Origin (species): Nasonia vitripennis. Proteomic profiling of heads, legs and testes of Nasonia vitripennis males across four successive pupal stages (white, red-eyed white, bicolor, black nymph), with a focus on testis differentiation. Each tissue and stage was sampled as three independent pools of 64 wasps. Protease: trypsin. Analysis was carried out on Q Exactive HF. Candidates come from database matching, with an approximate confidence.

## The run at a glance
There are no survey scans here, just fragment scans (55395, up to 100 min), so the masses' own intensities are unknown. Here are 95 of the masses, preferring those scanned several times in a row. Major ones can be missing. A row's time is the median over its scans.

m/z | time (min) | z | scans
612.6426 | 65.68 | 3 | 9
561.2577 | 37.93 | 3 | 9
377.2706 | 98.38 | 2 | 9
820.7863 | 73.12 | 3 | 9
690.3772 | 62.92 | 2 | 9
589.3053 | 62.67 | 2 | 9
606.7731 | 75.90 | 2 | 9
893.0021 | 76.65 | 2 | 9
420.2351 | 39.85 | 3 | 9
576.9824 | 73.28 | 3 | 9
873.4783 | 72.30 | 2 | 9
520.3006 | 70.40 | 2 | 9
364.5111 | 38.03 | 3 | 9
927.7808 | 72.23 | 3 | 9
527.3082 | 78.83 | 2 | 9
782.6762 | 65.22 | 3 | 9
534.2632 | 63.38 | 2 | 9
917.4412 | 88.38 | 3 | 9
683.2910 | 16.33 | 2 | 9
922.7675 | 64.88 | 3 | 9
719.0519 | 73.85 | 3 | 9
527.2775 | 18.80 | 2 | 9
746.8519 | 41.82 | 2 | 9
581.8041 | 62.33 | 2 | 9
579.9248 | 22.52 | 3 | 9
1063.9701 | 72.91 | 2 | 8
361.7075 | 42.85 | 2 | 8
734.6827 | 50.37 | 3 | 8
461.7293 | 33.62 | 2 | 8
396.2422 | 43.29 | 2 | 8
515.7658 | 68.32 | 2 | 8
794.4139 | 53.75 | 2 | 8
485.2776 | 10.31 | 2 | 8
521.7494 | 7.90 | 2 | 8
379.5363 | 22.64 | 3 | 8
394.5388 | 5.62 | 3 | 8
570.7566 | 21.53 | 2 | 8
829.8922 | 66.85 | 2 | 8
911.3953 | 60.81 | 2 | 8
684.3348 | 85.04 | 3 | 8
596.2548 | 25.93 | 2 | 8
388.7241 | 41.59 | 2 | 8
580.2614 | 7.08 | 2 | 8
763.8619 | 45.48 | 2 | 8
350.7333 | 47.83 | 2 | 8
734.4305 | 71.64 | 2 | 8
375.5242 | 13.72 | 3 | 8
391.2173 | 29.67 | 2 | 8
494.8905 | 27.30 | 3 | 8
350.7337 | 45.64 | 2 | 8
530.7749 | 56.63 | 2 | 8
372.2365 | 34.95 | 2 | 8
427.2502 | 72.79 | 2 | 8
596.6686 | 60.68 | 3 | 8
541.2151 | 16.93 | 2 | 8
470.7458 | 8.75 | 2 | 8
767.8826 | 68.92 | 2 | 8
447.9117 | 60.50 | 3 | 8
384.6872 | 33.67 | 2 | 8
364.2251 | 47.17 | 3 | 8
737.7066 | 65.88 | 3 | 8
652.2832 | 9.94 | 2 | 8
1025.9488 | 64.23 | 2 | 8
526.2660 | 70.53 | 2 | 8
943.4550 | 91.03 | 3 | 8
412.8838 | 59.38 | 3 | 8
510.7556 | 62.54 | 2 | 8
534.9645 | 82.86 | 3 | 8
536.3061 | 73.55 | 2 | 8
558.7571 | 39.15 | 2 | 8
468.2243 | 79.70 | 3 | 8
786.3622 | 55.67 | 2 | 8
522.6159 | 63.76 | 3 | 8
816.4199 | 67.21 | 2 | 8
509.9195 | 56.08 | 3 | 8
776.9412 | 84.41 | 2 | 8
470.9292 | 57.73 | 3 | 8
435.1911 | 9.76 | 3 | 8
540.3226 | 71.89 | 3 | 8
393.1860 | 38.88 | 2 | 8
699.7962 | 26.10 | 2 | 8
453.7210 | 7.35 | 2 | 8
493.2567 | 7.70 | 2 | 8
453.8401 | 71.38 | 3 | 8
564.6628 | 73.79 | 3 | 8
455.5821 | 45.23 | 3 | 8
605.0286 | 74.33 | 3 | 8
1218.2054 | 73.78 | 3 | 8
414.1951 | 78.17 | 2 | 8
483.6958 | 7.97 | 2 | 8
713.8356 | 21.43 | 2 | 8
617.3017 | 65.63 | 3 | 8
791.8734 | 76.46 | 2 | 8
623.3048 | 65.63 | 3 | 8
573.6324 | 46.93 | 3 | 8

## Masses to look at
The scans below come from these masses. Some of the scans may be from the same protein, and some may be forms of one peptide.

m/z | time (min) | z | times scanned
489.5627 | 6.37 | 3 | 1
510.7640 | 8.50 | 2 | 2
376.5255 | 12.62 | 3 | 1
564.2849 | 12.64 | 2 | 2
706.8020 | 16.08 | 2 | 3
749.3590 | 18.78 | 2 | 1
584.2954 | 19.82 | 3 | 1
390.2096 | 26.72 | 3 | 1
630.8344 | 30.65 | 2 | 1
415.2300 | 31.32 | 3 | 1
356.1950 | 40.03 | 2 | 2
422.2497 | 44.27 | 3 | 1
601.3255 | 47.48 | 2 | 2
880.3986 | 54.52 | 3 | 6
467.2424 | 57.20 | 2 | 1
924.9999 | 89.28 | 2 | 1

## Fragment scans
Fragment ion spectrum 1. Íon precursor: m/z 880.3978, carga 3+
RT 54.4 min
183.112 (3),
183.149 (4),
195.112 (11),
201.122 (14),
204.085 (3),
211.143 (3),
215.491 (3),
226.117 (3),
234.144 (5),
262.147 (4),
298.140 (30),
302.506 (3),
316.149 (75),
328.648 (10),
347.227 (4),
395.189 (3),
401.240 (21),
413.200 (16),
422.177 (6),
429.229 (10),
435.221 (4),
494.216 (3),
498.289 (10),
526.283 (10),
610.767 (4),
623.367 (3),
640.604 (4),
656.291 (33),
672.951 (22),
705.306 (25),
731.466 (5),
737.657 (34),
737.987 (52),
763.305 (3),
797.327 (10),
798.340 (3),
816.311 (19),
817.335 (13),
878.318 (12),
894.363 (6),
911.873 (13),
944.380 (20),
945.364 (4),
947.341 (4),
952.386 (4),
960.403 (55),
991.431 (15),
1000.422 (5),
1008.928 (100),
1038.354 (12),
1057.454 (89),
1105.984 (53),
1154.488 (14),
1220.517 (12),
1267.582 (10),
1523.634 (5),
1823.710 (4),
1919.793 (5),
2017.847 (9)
Rank 1: LSDLPPPPPSDTSDYIQC[Carbamidomethyl]PHC[Carbamidomethyl]SR, probability 0.99
Labelled peaks:
183.112 b(2)-H2O+
183.149 LP-CO internal
195.112 PP internal
201.122 b(2)+
211.143 LP internal
262.147 y(2)+
298.140 b(3)-H2O+
316.149 b(3)+
328.648 y(5)++
401.240 a(4)+
413.200 SDLP internal
422.177 y(3)+
429.229 b(4)+
498.289 a(5)+
526.283 b(5)+
610.767 y(9)++
656.291 y(5)+
816.311 y(6)+
911.873 y(15)++
944.380 y(7)+
960.403 y(16)++
1000.422 y(17)-NH3++
1008.928 y(17)++
1057.454 y(8)+
1105.984 y(19)++
1220.517 y(9)+
1523.634 y(12)+
1919.793 y(16)+

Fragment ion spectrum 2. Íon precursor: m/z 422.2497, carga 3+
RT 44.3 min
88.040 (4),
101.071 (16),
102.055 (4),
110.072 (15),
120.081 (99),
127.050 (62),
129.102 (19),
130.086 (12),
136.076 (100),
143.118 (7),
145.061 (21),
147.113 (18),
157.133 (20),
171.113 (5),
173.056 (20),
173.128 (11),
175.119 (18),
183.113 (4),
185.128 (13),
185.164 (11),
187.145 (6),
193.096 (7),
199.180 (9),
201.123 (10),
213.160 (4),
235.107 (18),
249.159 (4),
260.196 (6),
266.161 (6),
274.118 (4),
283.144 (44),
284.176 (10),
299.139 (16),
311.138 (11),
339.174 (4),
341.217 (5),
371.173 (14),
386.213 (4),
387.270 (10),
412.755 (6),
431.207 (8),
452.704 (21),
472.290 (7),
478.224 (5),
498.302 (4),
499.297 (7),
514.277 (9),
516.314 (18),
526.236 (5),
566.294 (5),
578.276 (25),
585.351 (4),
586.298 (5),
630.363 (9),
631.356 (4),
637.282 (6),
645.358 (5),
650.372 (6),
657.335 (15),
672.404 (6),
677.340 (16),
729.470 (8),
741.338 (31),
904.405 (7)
Rank 1: TSLILSPHIQR, probability 0.60
Labelled peaks:
101.071 imm(Q)
110.072 imm(H)
175.119 y(1)+
650.372 y(5)+

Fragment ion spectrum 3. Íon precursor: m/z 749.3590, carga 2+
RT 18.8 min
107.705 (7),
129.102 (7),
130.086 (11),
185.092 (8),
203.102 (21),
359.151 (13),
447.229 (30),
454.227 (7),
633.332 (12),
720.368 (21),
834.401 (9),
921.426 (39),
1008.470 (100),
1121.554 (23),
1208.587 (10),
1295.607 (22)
Rank 1: TTSSLSSNSSVGTNR, probability 0.99
Labelled peaks:
185.092 b(2)-H2O+
203.102 b(2)+
359.151 b(4)-H2O+
447.229 y(4)+
633.332 y(6)+
720.368 y(7)+
834.401 y(8)+
921.426 y(9)+
1008.470 y(10)+
1121.554 y(11)+
1208.587 y(12)+
1295.607 y(13)+

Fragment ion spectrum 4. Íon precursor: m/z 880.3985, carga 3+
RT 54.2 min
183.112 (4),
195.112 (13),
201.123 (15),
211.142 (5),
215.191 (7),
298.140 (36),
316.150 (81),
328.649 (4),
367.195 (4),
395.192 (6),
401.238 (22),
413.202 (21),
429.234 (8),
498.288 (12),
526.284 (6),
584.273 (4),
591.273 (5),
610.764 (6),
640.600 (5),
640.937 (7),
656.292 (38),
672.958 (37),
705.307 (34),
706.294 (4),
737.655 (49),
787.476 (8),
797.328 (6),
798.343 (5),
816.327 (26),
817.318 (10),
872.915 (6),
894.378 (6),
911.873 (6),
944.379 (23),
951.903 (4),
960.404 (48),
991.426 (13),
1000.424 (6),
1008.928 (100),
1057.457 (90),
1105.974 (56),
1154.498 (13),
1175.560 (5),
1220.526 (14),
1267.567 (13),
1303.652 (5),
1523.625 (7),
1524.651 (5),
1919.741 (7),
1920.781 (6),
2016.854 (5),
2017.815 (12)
The same precursor as scan 1 and at about the same time. Recurring here: that scan's y(8)+, y(9)+, y(9)++, y(12)+, y(15)++, y(16)++, y(17)++ and y(19)++.
Rank 1: LSDLPPPPPSDTSDYIQC[Carbamidomethyl]PHC[Carbamidomethyl]SR, probability 0.99
Labelled peaks:
183.112 b(2)-H2O+
195.112 PP internal
201.123 b(2)+
211.142 LP internal
298.140 b(3)-H2O+
316.150 b(3)+
328.649 y(5)++
401.238 a(4)+
413.202 SDLP internal
429.234 b(4)+
498.288 a(5)+
526.284 b(5)+
591.273 PPPPSD internal
610.764 y(9)++
656.292 y(5)+
816.327 y(6)+
911.873 y(15)++
944.379 y(7)+
960.404 y(16)++
1000.424 y(17)-NH3++
1008.928 y(17)++
1057.457 y(8)+
1105.974 y(19)++
1220.526 y(9)+
1523.625 y(12)+
2016.854 y(17)+

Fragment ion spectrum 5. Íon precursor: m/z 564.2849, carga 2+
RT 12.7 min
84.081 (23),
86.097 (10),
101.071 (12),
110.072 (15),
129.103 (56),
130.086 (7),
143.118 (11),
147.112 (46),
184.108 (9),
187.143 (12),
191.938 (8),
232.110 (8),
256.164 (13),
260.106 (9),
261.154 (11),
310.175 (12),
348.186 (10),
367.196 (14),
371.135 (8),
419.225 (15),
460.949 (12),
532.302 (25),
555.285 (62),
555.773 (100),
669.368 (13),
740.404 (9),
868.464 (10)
Rank 1: QMQAHLASGGK, probability 0.99
Labelled peaks:
84.081 imm(K-NH3)
86.097 imm(L/I)
101.071 a(1)+
110.072 imm(H)
129.103 y(1)-H2O+
130.086 y(1)-NH3+
147.112 y(1)+
232.110 a(2)+
260.106 b(2)+
261.154 y(3)+
348.186 y(4)+
371.135 b(3)-NH3+
419.225 y(5)+
555.285 p-H2O++
555.773 p-NH3++
669.368 y(7)+
740.404 y(8)+
868.464 y(9)+

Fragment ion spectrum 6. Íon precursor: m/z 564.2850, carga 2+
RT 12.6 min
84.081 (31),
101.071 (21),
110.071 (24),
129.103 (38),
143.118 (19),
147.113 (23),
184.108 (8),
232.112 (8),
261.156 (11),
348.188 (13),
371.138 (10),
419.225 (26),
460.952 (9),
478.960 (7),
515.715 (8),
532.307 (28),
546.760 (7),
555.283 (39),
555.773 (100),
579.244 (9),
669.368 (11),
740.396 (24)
The same precursor as scan 5 and at about the same time. Shared peaks include that scan's y(1)+, y(3)+, y(4)+, y(5)+, y(7)+ and y(8)+.
Rank 1: QMQAHLASGGK, probability 0.99
Labelled peaks:
84.081 imm(K-NH3)
101.071 a(1)+
110.071 imm(H)
129.103 y(1)-H2O+
147.113 y(1)+
232.112 a(2)+
261.156 y(3)+
348.188 y(4)+
371.138 b(3)-NH3+
419.225 y(5)+
532.307 y(6)+
555.283 p-H2O++
555.773 p-NH3++
669.368 y(7)+
740.396 y(8)+

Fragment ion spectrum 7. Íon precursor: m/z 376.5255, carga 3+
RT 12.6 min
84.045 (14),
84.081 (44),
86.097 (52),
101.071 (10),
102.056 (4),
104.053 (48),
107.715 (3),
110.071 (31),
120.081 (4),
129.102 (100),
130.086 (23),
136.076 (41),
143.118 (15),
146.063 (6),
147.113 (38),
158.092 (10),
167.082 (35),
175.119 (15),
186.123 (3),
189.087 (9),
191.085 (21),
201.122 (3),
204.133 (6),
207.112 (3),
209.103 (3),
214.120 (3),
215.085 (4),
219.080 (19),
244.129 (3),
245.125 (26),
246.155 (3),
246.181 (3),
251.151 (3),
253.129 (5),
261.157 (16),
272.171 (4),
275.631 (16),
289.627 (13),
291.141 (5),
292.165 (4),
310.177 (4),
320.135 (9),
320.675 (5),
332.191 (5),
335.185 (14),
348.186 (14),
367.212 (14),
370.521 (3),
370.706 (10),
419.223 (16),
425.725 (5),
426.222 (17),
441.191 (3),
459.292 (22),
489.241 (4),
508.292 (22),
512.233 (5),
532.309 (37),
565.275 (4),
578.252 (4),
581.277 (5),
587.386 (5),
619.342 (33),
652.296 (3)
Same neutral mass as scan 5, in a different charge state and at about the same time. Shared peaks include that scan's y(1)+, y(3)+, y(4)+ and y(5)+.
Rank 1: QMQAHLASGGK, probability 0.99
Labelled peaks:
84.045 imm(Q-NH3)
84.081 imm(K-NH3)
86.097 imm(L/I)
101.071 a(1)+
104.053 imm(M)
110.071 imm(H)
129.102 y(1)-H2O+
130.086 y(1)-NH3+
147.113 y(1)+
186.123 y(2)-H2O+
204.133 y(2)+
244.129 y(3)-NH3+
261.157 y(3)+
289.627 b(5)-H2O++
335.185 y(7)++
348.186 y(4)+
370.521 p-H2O+++
370.706 y(8)++
419.223 y(5)+
425.725 y(9)-H2O++
426.222 y(9)-NH3++
441.191 b(4)-H2O+
532.309 y(6)+
578.252 b(5)-H2O+

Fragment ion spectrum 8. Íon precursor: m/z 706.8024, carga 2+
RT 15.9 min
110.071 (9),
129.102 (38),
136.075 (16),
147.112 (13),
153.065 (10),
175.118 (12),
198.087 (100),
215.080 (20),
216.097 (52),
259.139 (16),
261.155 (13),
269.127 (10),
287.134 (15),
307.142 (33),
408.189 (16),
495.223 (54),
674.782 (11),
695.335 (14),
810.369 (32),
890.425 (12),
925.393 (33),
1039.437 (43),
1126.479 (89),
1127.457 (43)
Rank 1: GSAASNDDSLSTC[Carbamidomethyl]K, probability 0.99
Labelled peaks:
129.102 y(1)-H2O+
147.112 y(1)+
198.087 b(3)-H2O+
216.097 b(3)+
259.139 a(4)+
269.127 b(4)-H2O+
287.134 b(4)+
307.142 y(2)+
408.189 y(3)+
495.223 y(4)+
695.335 y(6)+
810.369 y(7)+
925.393 y(8)+
1039.437 y(9)+
1126.479 y(10)+

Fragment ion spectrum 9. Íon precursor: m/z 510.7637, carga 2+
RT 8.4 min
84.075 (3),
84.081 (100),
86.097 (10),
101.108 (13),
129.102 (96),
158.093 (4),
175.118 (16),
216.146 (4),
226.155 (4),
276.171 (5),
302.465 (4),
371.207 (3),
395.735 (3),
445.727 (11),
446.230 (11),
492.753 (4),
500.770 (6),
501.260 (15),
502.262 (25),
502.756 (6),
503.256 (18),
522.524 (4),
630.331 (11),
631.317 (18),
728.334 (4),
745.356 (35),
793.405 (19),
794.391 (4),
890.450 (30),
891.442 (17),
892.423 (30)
Rank 1: KFNQGAAER, probability 0.99
Labelled peaks:
84.081 imm(K-NH3)
101.108 a(1)+
158.093 y(1)-NH3+
175.118 y(1)+
276.171 b(2)+
446.230 y(4)+
503.256 y(5)+
631.317 y(6)+
728.334 y(7)-NH3+
745.356 y(7)+
892.423 y(8)+

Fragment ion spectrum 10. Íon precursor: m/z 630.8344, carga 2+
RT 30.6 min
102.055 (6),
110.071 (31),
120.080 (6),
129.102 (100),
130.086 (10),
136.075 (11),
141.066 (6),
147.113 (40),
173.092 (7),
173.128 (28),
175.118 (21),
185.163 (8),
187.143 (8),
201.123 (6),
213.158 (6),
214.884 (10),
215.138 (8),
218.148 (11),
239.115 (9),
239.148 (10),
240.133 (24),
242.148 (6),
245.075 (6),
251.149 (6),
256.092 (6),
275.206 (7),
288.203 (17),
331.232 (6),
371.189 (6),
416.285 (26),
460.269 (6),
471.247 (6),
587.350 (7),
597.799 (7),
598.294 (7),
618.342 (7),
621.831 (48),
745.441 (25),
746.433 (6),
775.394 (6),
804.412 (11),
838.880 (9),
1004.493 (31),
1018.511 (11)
Rank 1: QKAEWSAELAK, probability 0.98
Labelled peaks:
102.055 imm(E)
129.102 y(1)-H2O+
130.086 y(1)-NH3+
147.113 y(1)+
201.123 y(2)-NH3+
218.148 y(2)+
239.148 b(2)-H2O+
240.133 b(2)-NH3+
331.232 y(3)+
460.269 y(4)+
618.342 y(6)+
621.831 p-H2O++
804.412 y(7)+
1004.493 y(9)+

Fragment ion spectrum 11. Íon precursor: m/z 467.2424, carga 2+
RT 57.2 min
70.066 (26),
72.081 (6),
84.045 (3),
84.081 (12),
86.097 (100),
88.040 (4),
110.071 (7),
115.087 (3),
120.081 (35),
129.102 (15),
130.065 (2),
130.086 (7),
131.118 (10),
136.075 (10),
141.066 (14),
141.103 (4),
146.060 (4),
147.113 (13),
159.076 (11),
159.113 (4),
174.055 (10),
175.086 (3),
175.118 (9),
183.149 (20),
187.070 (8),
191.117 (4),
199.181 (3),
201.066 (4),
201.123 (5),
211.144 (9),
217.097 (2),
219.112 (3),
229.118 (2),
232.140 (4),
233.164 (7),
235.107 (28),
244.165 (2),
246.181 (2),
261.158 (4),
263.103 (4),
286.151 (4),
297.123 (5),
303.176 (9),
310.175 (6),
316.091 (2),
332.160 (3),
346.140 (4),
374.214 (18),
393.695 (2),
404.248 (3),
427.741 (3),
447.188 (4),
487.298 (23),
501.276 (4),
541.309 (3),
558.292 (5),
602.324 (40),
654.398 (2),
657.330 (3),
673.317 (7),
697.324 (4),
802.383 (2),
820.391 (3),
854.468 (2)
Rank 1: unassigned

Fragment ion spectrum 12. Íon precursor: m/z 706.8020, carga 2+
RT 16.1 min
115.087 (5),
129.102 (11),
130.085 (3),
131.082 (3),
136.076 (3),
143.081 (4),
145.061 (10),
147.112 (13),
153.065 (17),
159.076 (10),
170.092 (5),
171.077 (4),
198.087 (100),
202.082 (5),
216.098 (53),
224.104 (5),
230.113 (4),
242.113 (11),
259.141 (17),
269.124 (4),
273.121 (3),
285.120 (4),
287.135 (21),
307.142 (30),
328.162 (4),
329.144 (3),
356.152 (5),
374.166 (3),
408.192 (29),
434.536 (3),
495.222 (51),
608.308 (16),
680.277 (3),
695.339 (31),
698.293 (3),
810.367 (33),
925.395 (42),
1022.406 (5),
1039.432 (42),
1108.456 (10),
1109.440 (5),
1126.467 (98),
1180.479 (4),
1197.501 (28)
Same precursor as scan 8 and at about the same time. The peaks in common include that scan's y(2)+, y(3)+, y(4)+, y(6)+, y(7)+, y(8)+, y(9)+ and y(10)+.
Rank 1: GSAASNDDSLSTC[Carbamidomethyl]K, probability 0.99
Labelled peaks:
115.087 AA-CO internal
129.102 y(1)-H2O+
130.085 y(1)-NH3+
131.082 SA-CO internal
143.081 AA internal
145.061 b(2)+
147.112 y(1)+
159.076 SA internal
198.087 b(3)-H2O+
202.082 SN internal
216.098 b(3)+
230.113 SAA internal
259.141 a(4)+
269.124 b(4)-H2O+
273.121 ASN internal
287.135 b(4)+
307.142 y(2)+
356.152 b(5)-H2O+
374.166 b(5)+
408.192 y(3)+
495.222 y(4)+
608.308 y(5)+
695.339 y(6)+
698.293 p-NH3++
810.367 y(7)+
925.395 y(8)+
1022.406 y(9)-NH3+
1039.432 y(9)+
1108.456 y(10)-H2O+
1109.440 y(10)-NH3+
1126.467 y(10)+
1180.479 y(11)-NH3+
1197.501 y(11)+

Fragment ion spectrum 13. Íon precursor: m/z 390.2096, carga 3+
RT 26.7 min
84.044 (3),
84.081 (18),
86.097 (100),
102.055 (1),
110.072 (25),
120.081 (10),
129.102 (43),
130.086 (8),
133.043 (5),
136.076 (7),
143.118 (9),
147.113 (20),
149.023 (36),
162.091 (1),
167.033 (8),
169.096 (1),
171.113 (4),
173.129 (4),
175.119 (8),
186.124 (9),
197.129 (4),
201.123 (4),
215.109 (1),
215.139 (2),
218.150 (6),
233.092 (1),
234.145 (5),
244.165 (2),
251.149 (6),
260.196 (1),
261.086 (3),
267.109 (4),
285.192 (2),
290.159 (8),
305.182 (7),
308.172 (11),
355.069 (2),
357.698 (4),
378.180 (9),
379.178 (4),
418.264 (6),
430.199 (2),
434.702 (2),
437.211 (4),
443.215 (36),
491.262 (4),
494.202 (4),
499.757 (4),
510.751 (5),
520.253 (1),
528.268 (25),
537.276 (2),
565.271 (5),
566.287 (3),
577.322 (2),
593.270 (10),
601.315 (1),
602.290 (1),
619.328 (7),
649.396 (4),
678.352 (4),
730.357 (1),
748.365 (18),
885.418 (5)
Rank 1: IGLHEQIC[Carbamidomethyl]AK, probability 0.99
Labelled peaks:
84.044 imm(E-H2O)
84.081 imm(K-NH3)
86.097 imm(L/I)
102.055 imm(E)
110.072 imm(H)
129.102 y(1)-H2O+
130.086 y(1)-NH3+
133.043 imm(C(cam))
143.118 a(2)+
147.113 y(1)+
171.113 b(2)+
201.123 y(2)-NH3+
218.150 y(2)+
251.149 LH internal
267.109 HE internal
308.172 GLH internal
378.180 y(3)+
434.702 y(7)-NH3++
437.211 GLHE internal
443.215 y(7)++
491.262 y(4)+
499.757 y(8)++
528.268 y(9)++
602.290 y(5)-NH3+
619.328 y(5)+
678.352 b(6)+
730.357 y(6)-H2O+
748.365 y(6)+
885.418 y(7)+

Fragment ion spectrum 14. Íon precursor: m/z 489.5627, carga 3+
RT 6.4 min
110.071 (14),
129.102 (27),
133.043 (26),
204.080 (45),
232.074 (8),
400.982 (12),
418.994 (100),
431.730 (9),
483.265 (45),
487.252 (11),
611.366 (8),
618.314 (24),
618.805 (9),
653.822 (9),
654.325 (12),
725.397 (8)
Rank 1: C[Carbamidomethyl]ANMQHNKPNPR, probability 0.99
Labelled peaks:
110.071 imm(H)
133.043 a(1)+
204.080 a(2)+
232.074 b(2)+
431.730 y(7)++
483.265 y(4)+
487.252 y(8)-NH3++
611.366 y(5)+
618.314 y(10)++
653.822 y(11)++
654.325 y(11)++ 13C
725.397 y(6)+

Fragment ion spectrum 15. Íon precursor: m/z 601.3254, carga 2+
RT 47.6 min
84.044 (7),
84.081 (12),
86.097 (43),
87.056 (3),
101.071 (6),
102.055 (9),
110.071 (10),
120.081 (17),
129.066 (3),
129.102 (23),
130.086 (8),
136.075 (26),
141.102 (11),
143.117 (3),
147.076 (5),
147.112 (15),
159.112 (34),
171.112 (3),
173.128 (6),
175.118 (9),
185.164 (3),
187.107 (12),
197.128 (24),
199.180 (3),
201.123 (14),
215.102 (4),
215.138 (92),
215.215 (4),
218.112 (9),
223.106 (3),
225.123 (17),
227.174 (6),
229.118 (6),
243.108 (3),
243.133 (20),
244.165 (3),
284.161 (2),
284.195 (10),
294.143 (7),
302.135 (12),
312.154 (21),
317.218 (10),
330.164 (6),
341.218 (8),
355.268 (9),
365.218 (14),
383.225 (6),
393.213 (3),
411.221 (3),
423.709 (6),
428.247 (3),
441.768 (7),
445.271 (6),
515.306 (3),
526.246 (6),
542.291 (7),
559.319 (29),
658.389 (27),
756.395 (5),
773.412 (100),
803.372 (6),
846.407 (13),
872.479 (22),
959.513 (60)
Rank 1: ELSVDVNQGLK, probability 0.99
Labelled peaks:
84.044 imm(E-H2O)
84.081 imm(K-NH3)
86.097 imm(L/I)
87.056 imm(N)
101.071 imm(Q)
102.055 a(1)+
129.102 y(1)-H2O+
130.086 y(1)-NH3+
143.117 GL-CO internal
147.112 y(1)+
159.112 SV-CO internal
171.112 GL internal
173.128 LS-CO internal
187.107 SV internal
201.123 LS internal
215.102 VD internal
215.138 a(2)+
225.123 b(2)-H2O+
243.108 NQ internal
243.133 b(2)+
302.135 SVD internal
312.154 b(3)-H2O+
317.218 y(3)+
330.164 b(3)+
411.221 b(4)-H2O+
428.247 y(4)-NH3+
445.271 y(4)+
526.246 b(5)-H2O+
542.291 y(5)-NH3+
559.319 y(5)+
658.389 y(6)+
773.412 y(7)+
872.479 y(8)+
959.513 y(9)+

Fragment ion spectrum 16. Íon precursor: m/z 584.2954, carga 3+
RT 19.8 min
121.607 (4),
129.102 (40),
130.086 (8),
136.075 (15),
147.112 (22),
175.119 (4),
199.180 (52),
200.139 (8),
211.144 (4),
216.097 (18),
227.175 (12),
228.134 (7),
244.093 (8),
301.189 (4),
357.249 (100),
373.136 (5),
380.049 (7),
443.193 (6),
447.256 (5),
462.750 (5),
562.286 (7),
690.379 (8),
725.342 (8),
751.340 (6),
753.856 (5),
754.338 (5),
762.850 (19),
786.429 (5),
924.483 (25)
Rank 1: IIDQENNPHTNSQLK, probability 0.90
Labelled peaks:
129.102 y(1)-H2O+
130.086 y(1)-NH3+
147.112 y(1)+
199.180 a(2)+
227.175 b(2)+
373.136 DQE internal
462.750 y(8)++
690.379 y(6)+
753.856 y(13)-H2O++
754.338 y(13)-NH3++
762.850 y(13)++
924.483 y(8)+

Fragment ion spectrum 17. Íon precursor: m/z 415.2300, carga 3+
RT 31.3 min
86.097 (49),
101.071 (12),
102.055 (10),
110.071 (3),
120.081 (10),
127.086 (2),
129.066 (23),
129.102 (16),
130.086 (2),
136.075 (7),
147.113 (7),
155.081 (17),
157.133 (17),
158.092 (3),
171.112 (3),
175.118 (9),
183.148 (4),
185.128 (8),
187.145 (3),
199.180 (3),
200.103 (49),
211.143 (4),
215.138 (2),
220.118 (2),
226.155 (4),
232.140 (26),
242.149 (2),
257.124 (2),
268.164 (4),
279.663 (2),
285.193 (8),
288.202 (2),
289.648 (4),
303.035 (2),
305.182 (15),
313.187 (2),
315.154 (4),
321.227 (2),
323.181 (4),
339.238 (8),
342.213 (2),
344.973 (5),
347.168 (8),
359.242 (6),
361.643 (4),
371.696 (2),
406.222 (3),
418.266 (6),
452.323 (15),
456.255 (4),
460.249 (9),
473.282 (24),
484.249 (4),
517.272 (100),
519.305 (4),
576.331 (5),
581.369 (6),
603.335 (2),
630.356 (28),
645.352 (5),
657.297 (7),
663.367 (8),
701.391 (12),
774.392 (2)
Rank 1: KHEDFINAIR selected as M+1, probability 0.75
Labelled peaks:
86.097 imm(L/I)
102.055 imm(E)
110.071 imm(H)
120.081 imm(F)
158.092 y(1)-NH3+
175.118 y(1)+
288.202 y(2)+
342.213 y(3)-NH3+
359.242 y(3)+
456.255 y(4)-NH3+
473.282 y(4)+
657.297 b(5)+

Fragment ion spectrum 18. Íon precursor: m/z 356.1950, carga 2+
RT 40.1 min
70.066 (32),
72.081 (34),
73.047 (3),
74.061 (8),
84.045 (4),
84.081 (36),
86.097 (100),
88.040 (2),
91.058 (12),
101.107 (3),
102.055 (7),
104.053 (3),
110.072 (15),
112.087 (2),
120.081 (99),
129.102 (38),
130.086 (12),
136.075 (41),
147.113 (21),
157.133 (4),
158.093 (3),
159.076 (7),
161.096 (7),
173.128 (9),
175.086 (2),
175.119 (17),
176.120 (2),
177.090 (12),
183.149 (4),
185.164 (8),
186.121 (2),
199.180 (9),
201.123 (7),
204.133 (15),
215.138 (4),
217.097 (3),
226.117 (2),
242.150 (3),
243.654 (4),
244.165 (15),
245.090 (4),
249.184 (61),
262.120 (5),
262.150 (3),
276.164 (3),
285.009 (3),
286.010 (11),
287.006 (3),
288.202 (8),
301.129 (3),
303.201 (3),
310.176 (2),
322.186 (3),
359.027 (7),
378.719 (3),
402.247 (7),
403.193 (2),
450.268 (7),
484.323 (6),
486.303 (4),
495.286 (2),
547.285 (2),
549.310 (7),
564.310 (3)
Rank 1: unassigned

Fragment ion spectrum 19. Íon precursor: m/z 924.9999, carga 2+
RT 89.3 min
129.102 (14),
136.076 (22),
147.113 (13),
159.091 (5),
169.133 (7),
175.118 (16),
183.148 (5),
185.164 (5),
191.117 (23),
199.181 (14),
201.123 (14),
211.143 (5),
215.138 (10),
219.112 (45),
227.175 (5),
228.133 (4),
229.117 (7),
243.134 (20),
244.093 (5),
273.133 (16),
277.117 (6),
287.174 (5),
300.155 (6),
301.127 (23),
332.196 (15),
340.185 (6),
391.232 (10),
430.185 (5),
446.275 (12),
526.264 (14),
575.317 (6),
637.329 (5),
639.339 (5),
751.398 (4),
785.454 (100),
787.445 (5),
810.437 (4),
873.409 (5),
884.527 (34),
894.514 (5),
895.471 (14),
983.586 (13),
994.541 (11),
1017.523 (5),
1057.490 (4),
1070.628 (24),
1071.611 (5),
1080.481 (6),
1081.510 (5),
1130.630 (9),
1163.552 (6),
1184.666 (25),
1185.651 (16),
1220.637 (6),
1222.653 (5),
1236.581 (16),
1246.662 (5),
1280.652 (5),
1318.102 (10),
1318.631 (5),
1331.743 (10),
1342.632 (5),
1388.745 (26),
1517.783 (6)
Rank 1: AFLEGFNSVVPLEWLK, probability 0.99
Labelled peaks:
129.102 y(1)-H2O+
147.113 y(1)+
159.091 imm(W)
183.148 PL-CO internal
191.117 a(2)+
211.143 PL internal
215.138 LE-CO internal
219.112 b(2)+
243.134 LE internal
300.155 LEG internal
332.196 b(3)+
340.185 PLE internal
446.275 y(3)+
526.264 PLEW internal
575.317 y(4)+
785.454 y(6)+
884.527 y(7)+
983.586 y(8)+
1070.628 y(9)+
1184.666 y(10)+
1331.743 y(11)+
1388.745 y(12)+
1517.783 y(13)+

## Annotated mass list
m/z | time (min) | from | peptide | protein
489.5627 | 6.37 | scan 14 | C[Carbamidomethyl]ANMQHNKPNPR | C2HC/C3H-type domain-containing protein (A0A7M7QEM1)
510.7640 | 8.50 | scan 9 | KFNQGAAER | C2HC/C3H-type domain-containing protein (A0A7M7QEM1)
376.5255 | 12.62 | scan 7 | QMQAHLASGGK | C2HC/C3H-type domain-containing protein (A0A7M7QEM1)
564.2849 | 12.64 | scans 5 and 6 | QMQAHLASGGK | C2HC/C3H-type domain-containing protein (A0A7M7QEM1)
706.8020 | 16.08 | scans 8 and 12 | GSAASNDDSLSTC[Carbamidomethyl]K | C2HC/C3H-type domain-containing protein (A0A7M7QEM1)
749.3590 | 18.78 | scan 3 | TTSSLSSNSSVGTNR | C2HC/C3H-type domain-containing protein (A0A7M7QEM1)
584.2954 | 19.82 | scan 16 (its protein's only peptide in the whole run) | IIDQENNPHTNSQLK | Protein saal1 (A0A7M7G4K1) (rests on one peptide)
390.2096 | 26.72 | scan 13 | IGLHEQIC[Carbamidomethyl]AK | C2HC/C3H-type domain-containing protein (A0A7M7QEM1)
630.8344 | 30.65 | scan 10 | QKAEWSAELAK | Tumor protein D54 (A0A7M7QHS8)
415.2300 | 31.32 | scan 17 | KHEDFINAIR selected as M+1 (uncertain) | C2HC/C3H-type domain-containing protein (A0A7M7QEM1), if the peptide is right
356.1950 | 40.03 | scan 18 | unlabelled | -
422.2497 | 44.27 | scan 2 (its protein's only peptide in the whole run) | TSLILSPHIQR (uncertain) | Adenylate kinase 9 (A0A7M7HIJ2), if the peptide is right (rests on one peptide)
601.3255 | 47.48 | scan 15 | ELSVDVNQGLK | Tumor protein D54 (A0A7M7QHS8)
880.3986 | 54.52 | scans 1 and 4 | LSDLPPPPPSDTSDYIQC[Carbamidomethyl]PHC[Carbamidomethyl]SR | C2HC/C3H-type domain-containing protein (A0A7M7QEM1)
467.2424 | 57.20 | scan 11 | unlabelled | -
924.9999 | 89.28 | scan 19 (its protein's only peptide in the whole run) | AFLEGFNSVVPLEWLK | E3 ubiquitin-protein ligase (A0A7M7HEB3) (rests on one peptide)

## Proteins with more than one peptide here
- Scans 1, 3, 4, 5, 6, 7, 8, 9, 12, 13 and 14: 7 peptides of C2HC/C3H-type domain-containing protein (A0A7M7QEM1). These scans cover residues 820-834, 864-877, 888-897, 964-1006 and 1011-1022 of its 1029 residues. Scan 17 may belong here too.
- Scans 10 and 15: 2 peptides of Tumor protein D54 (A0A7M7QHS8). These scans cover residues 163-173 and 206-216 of its 342 residues.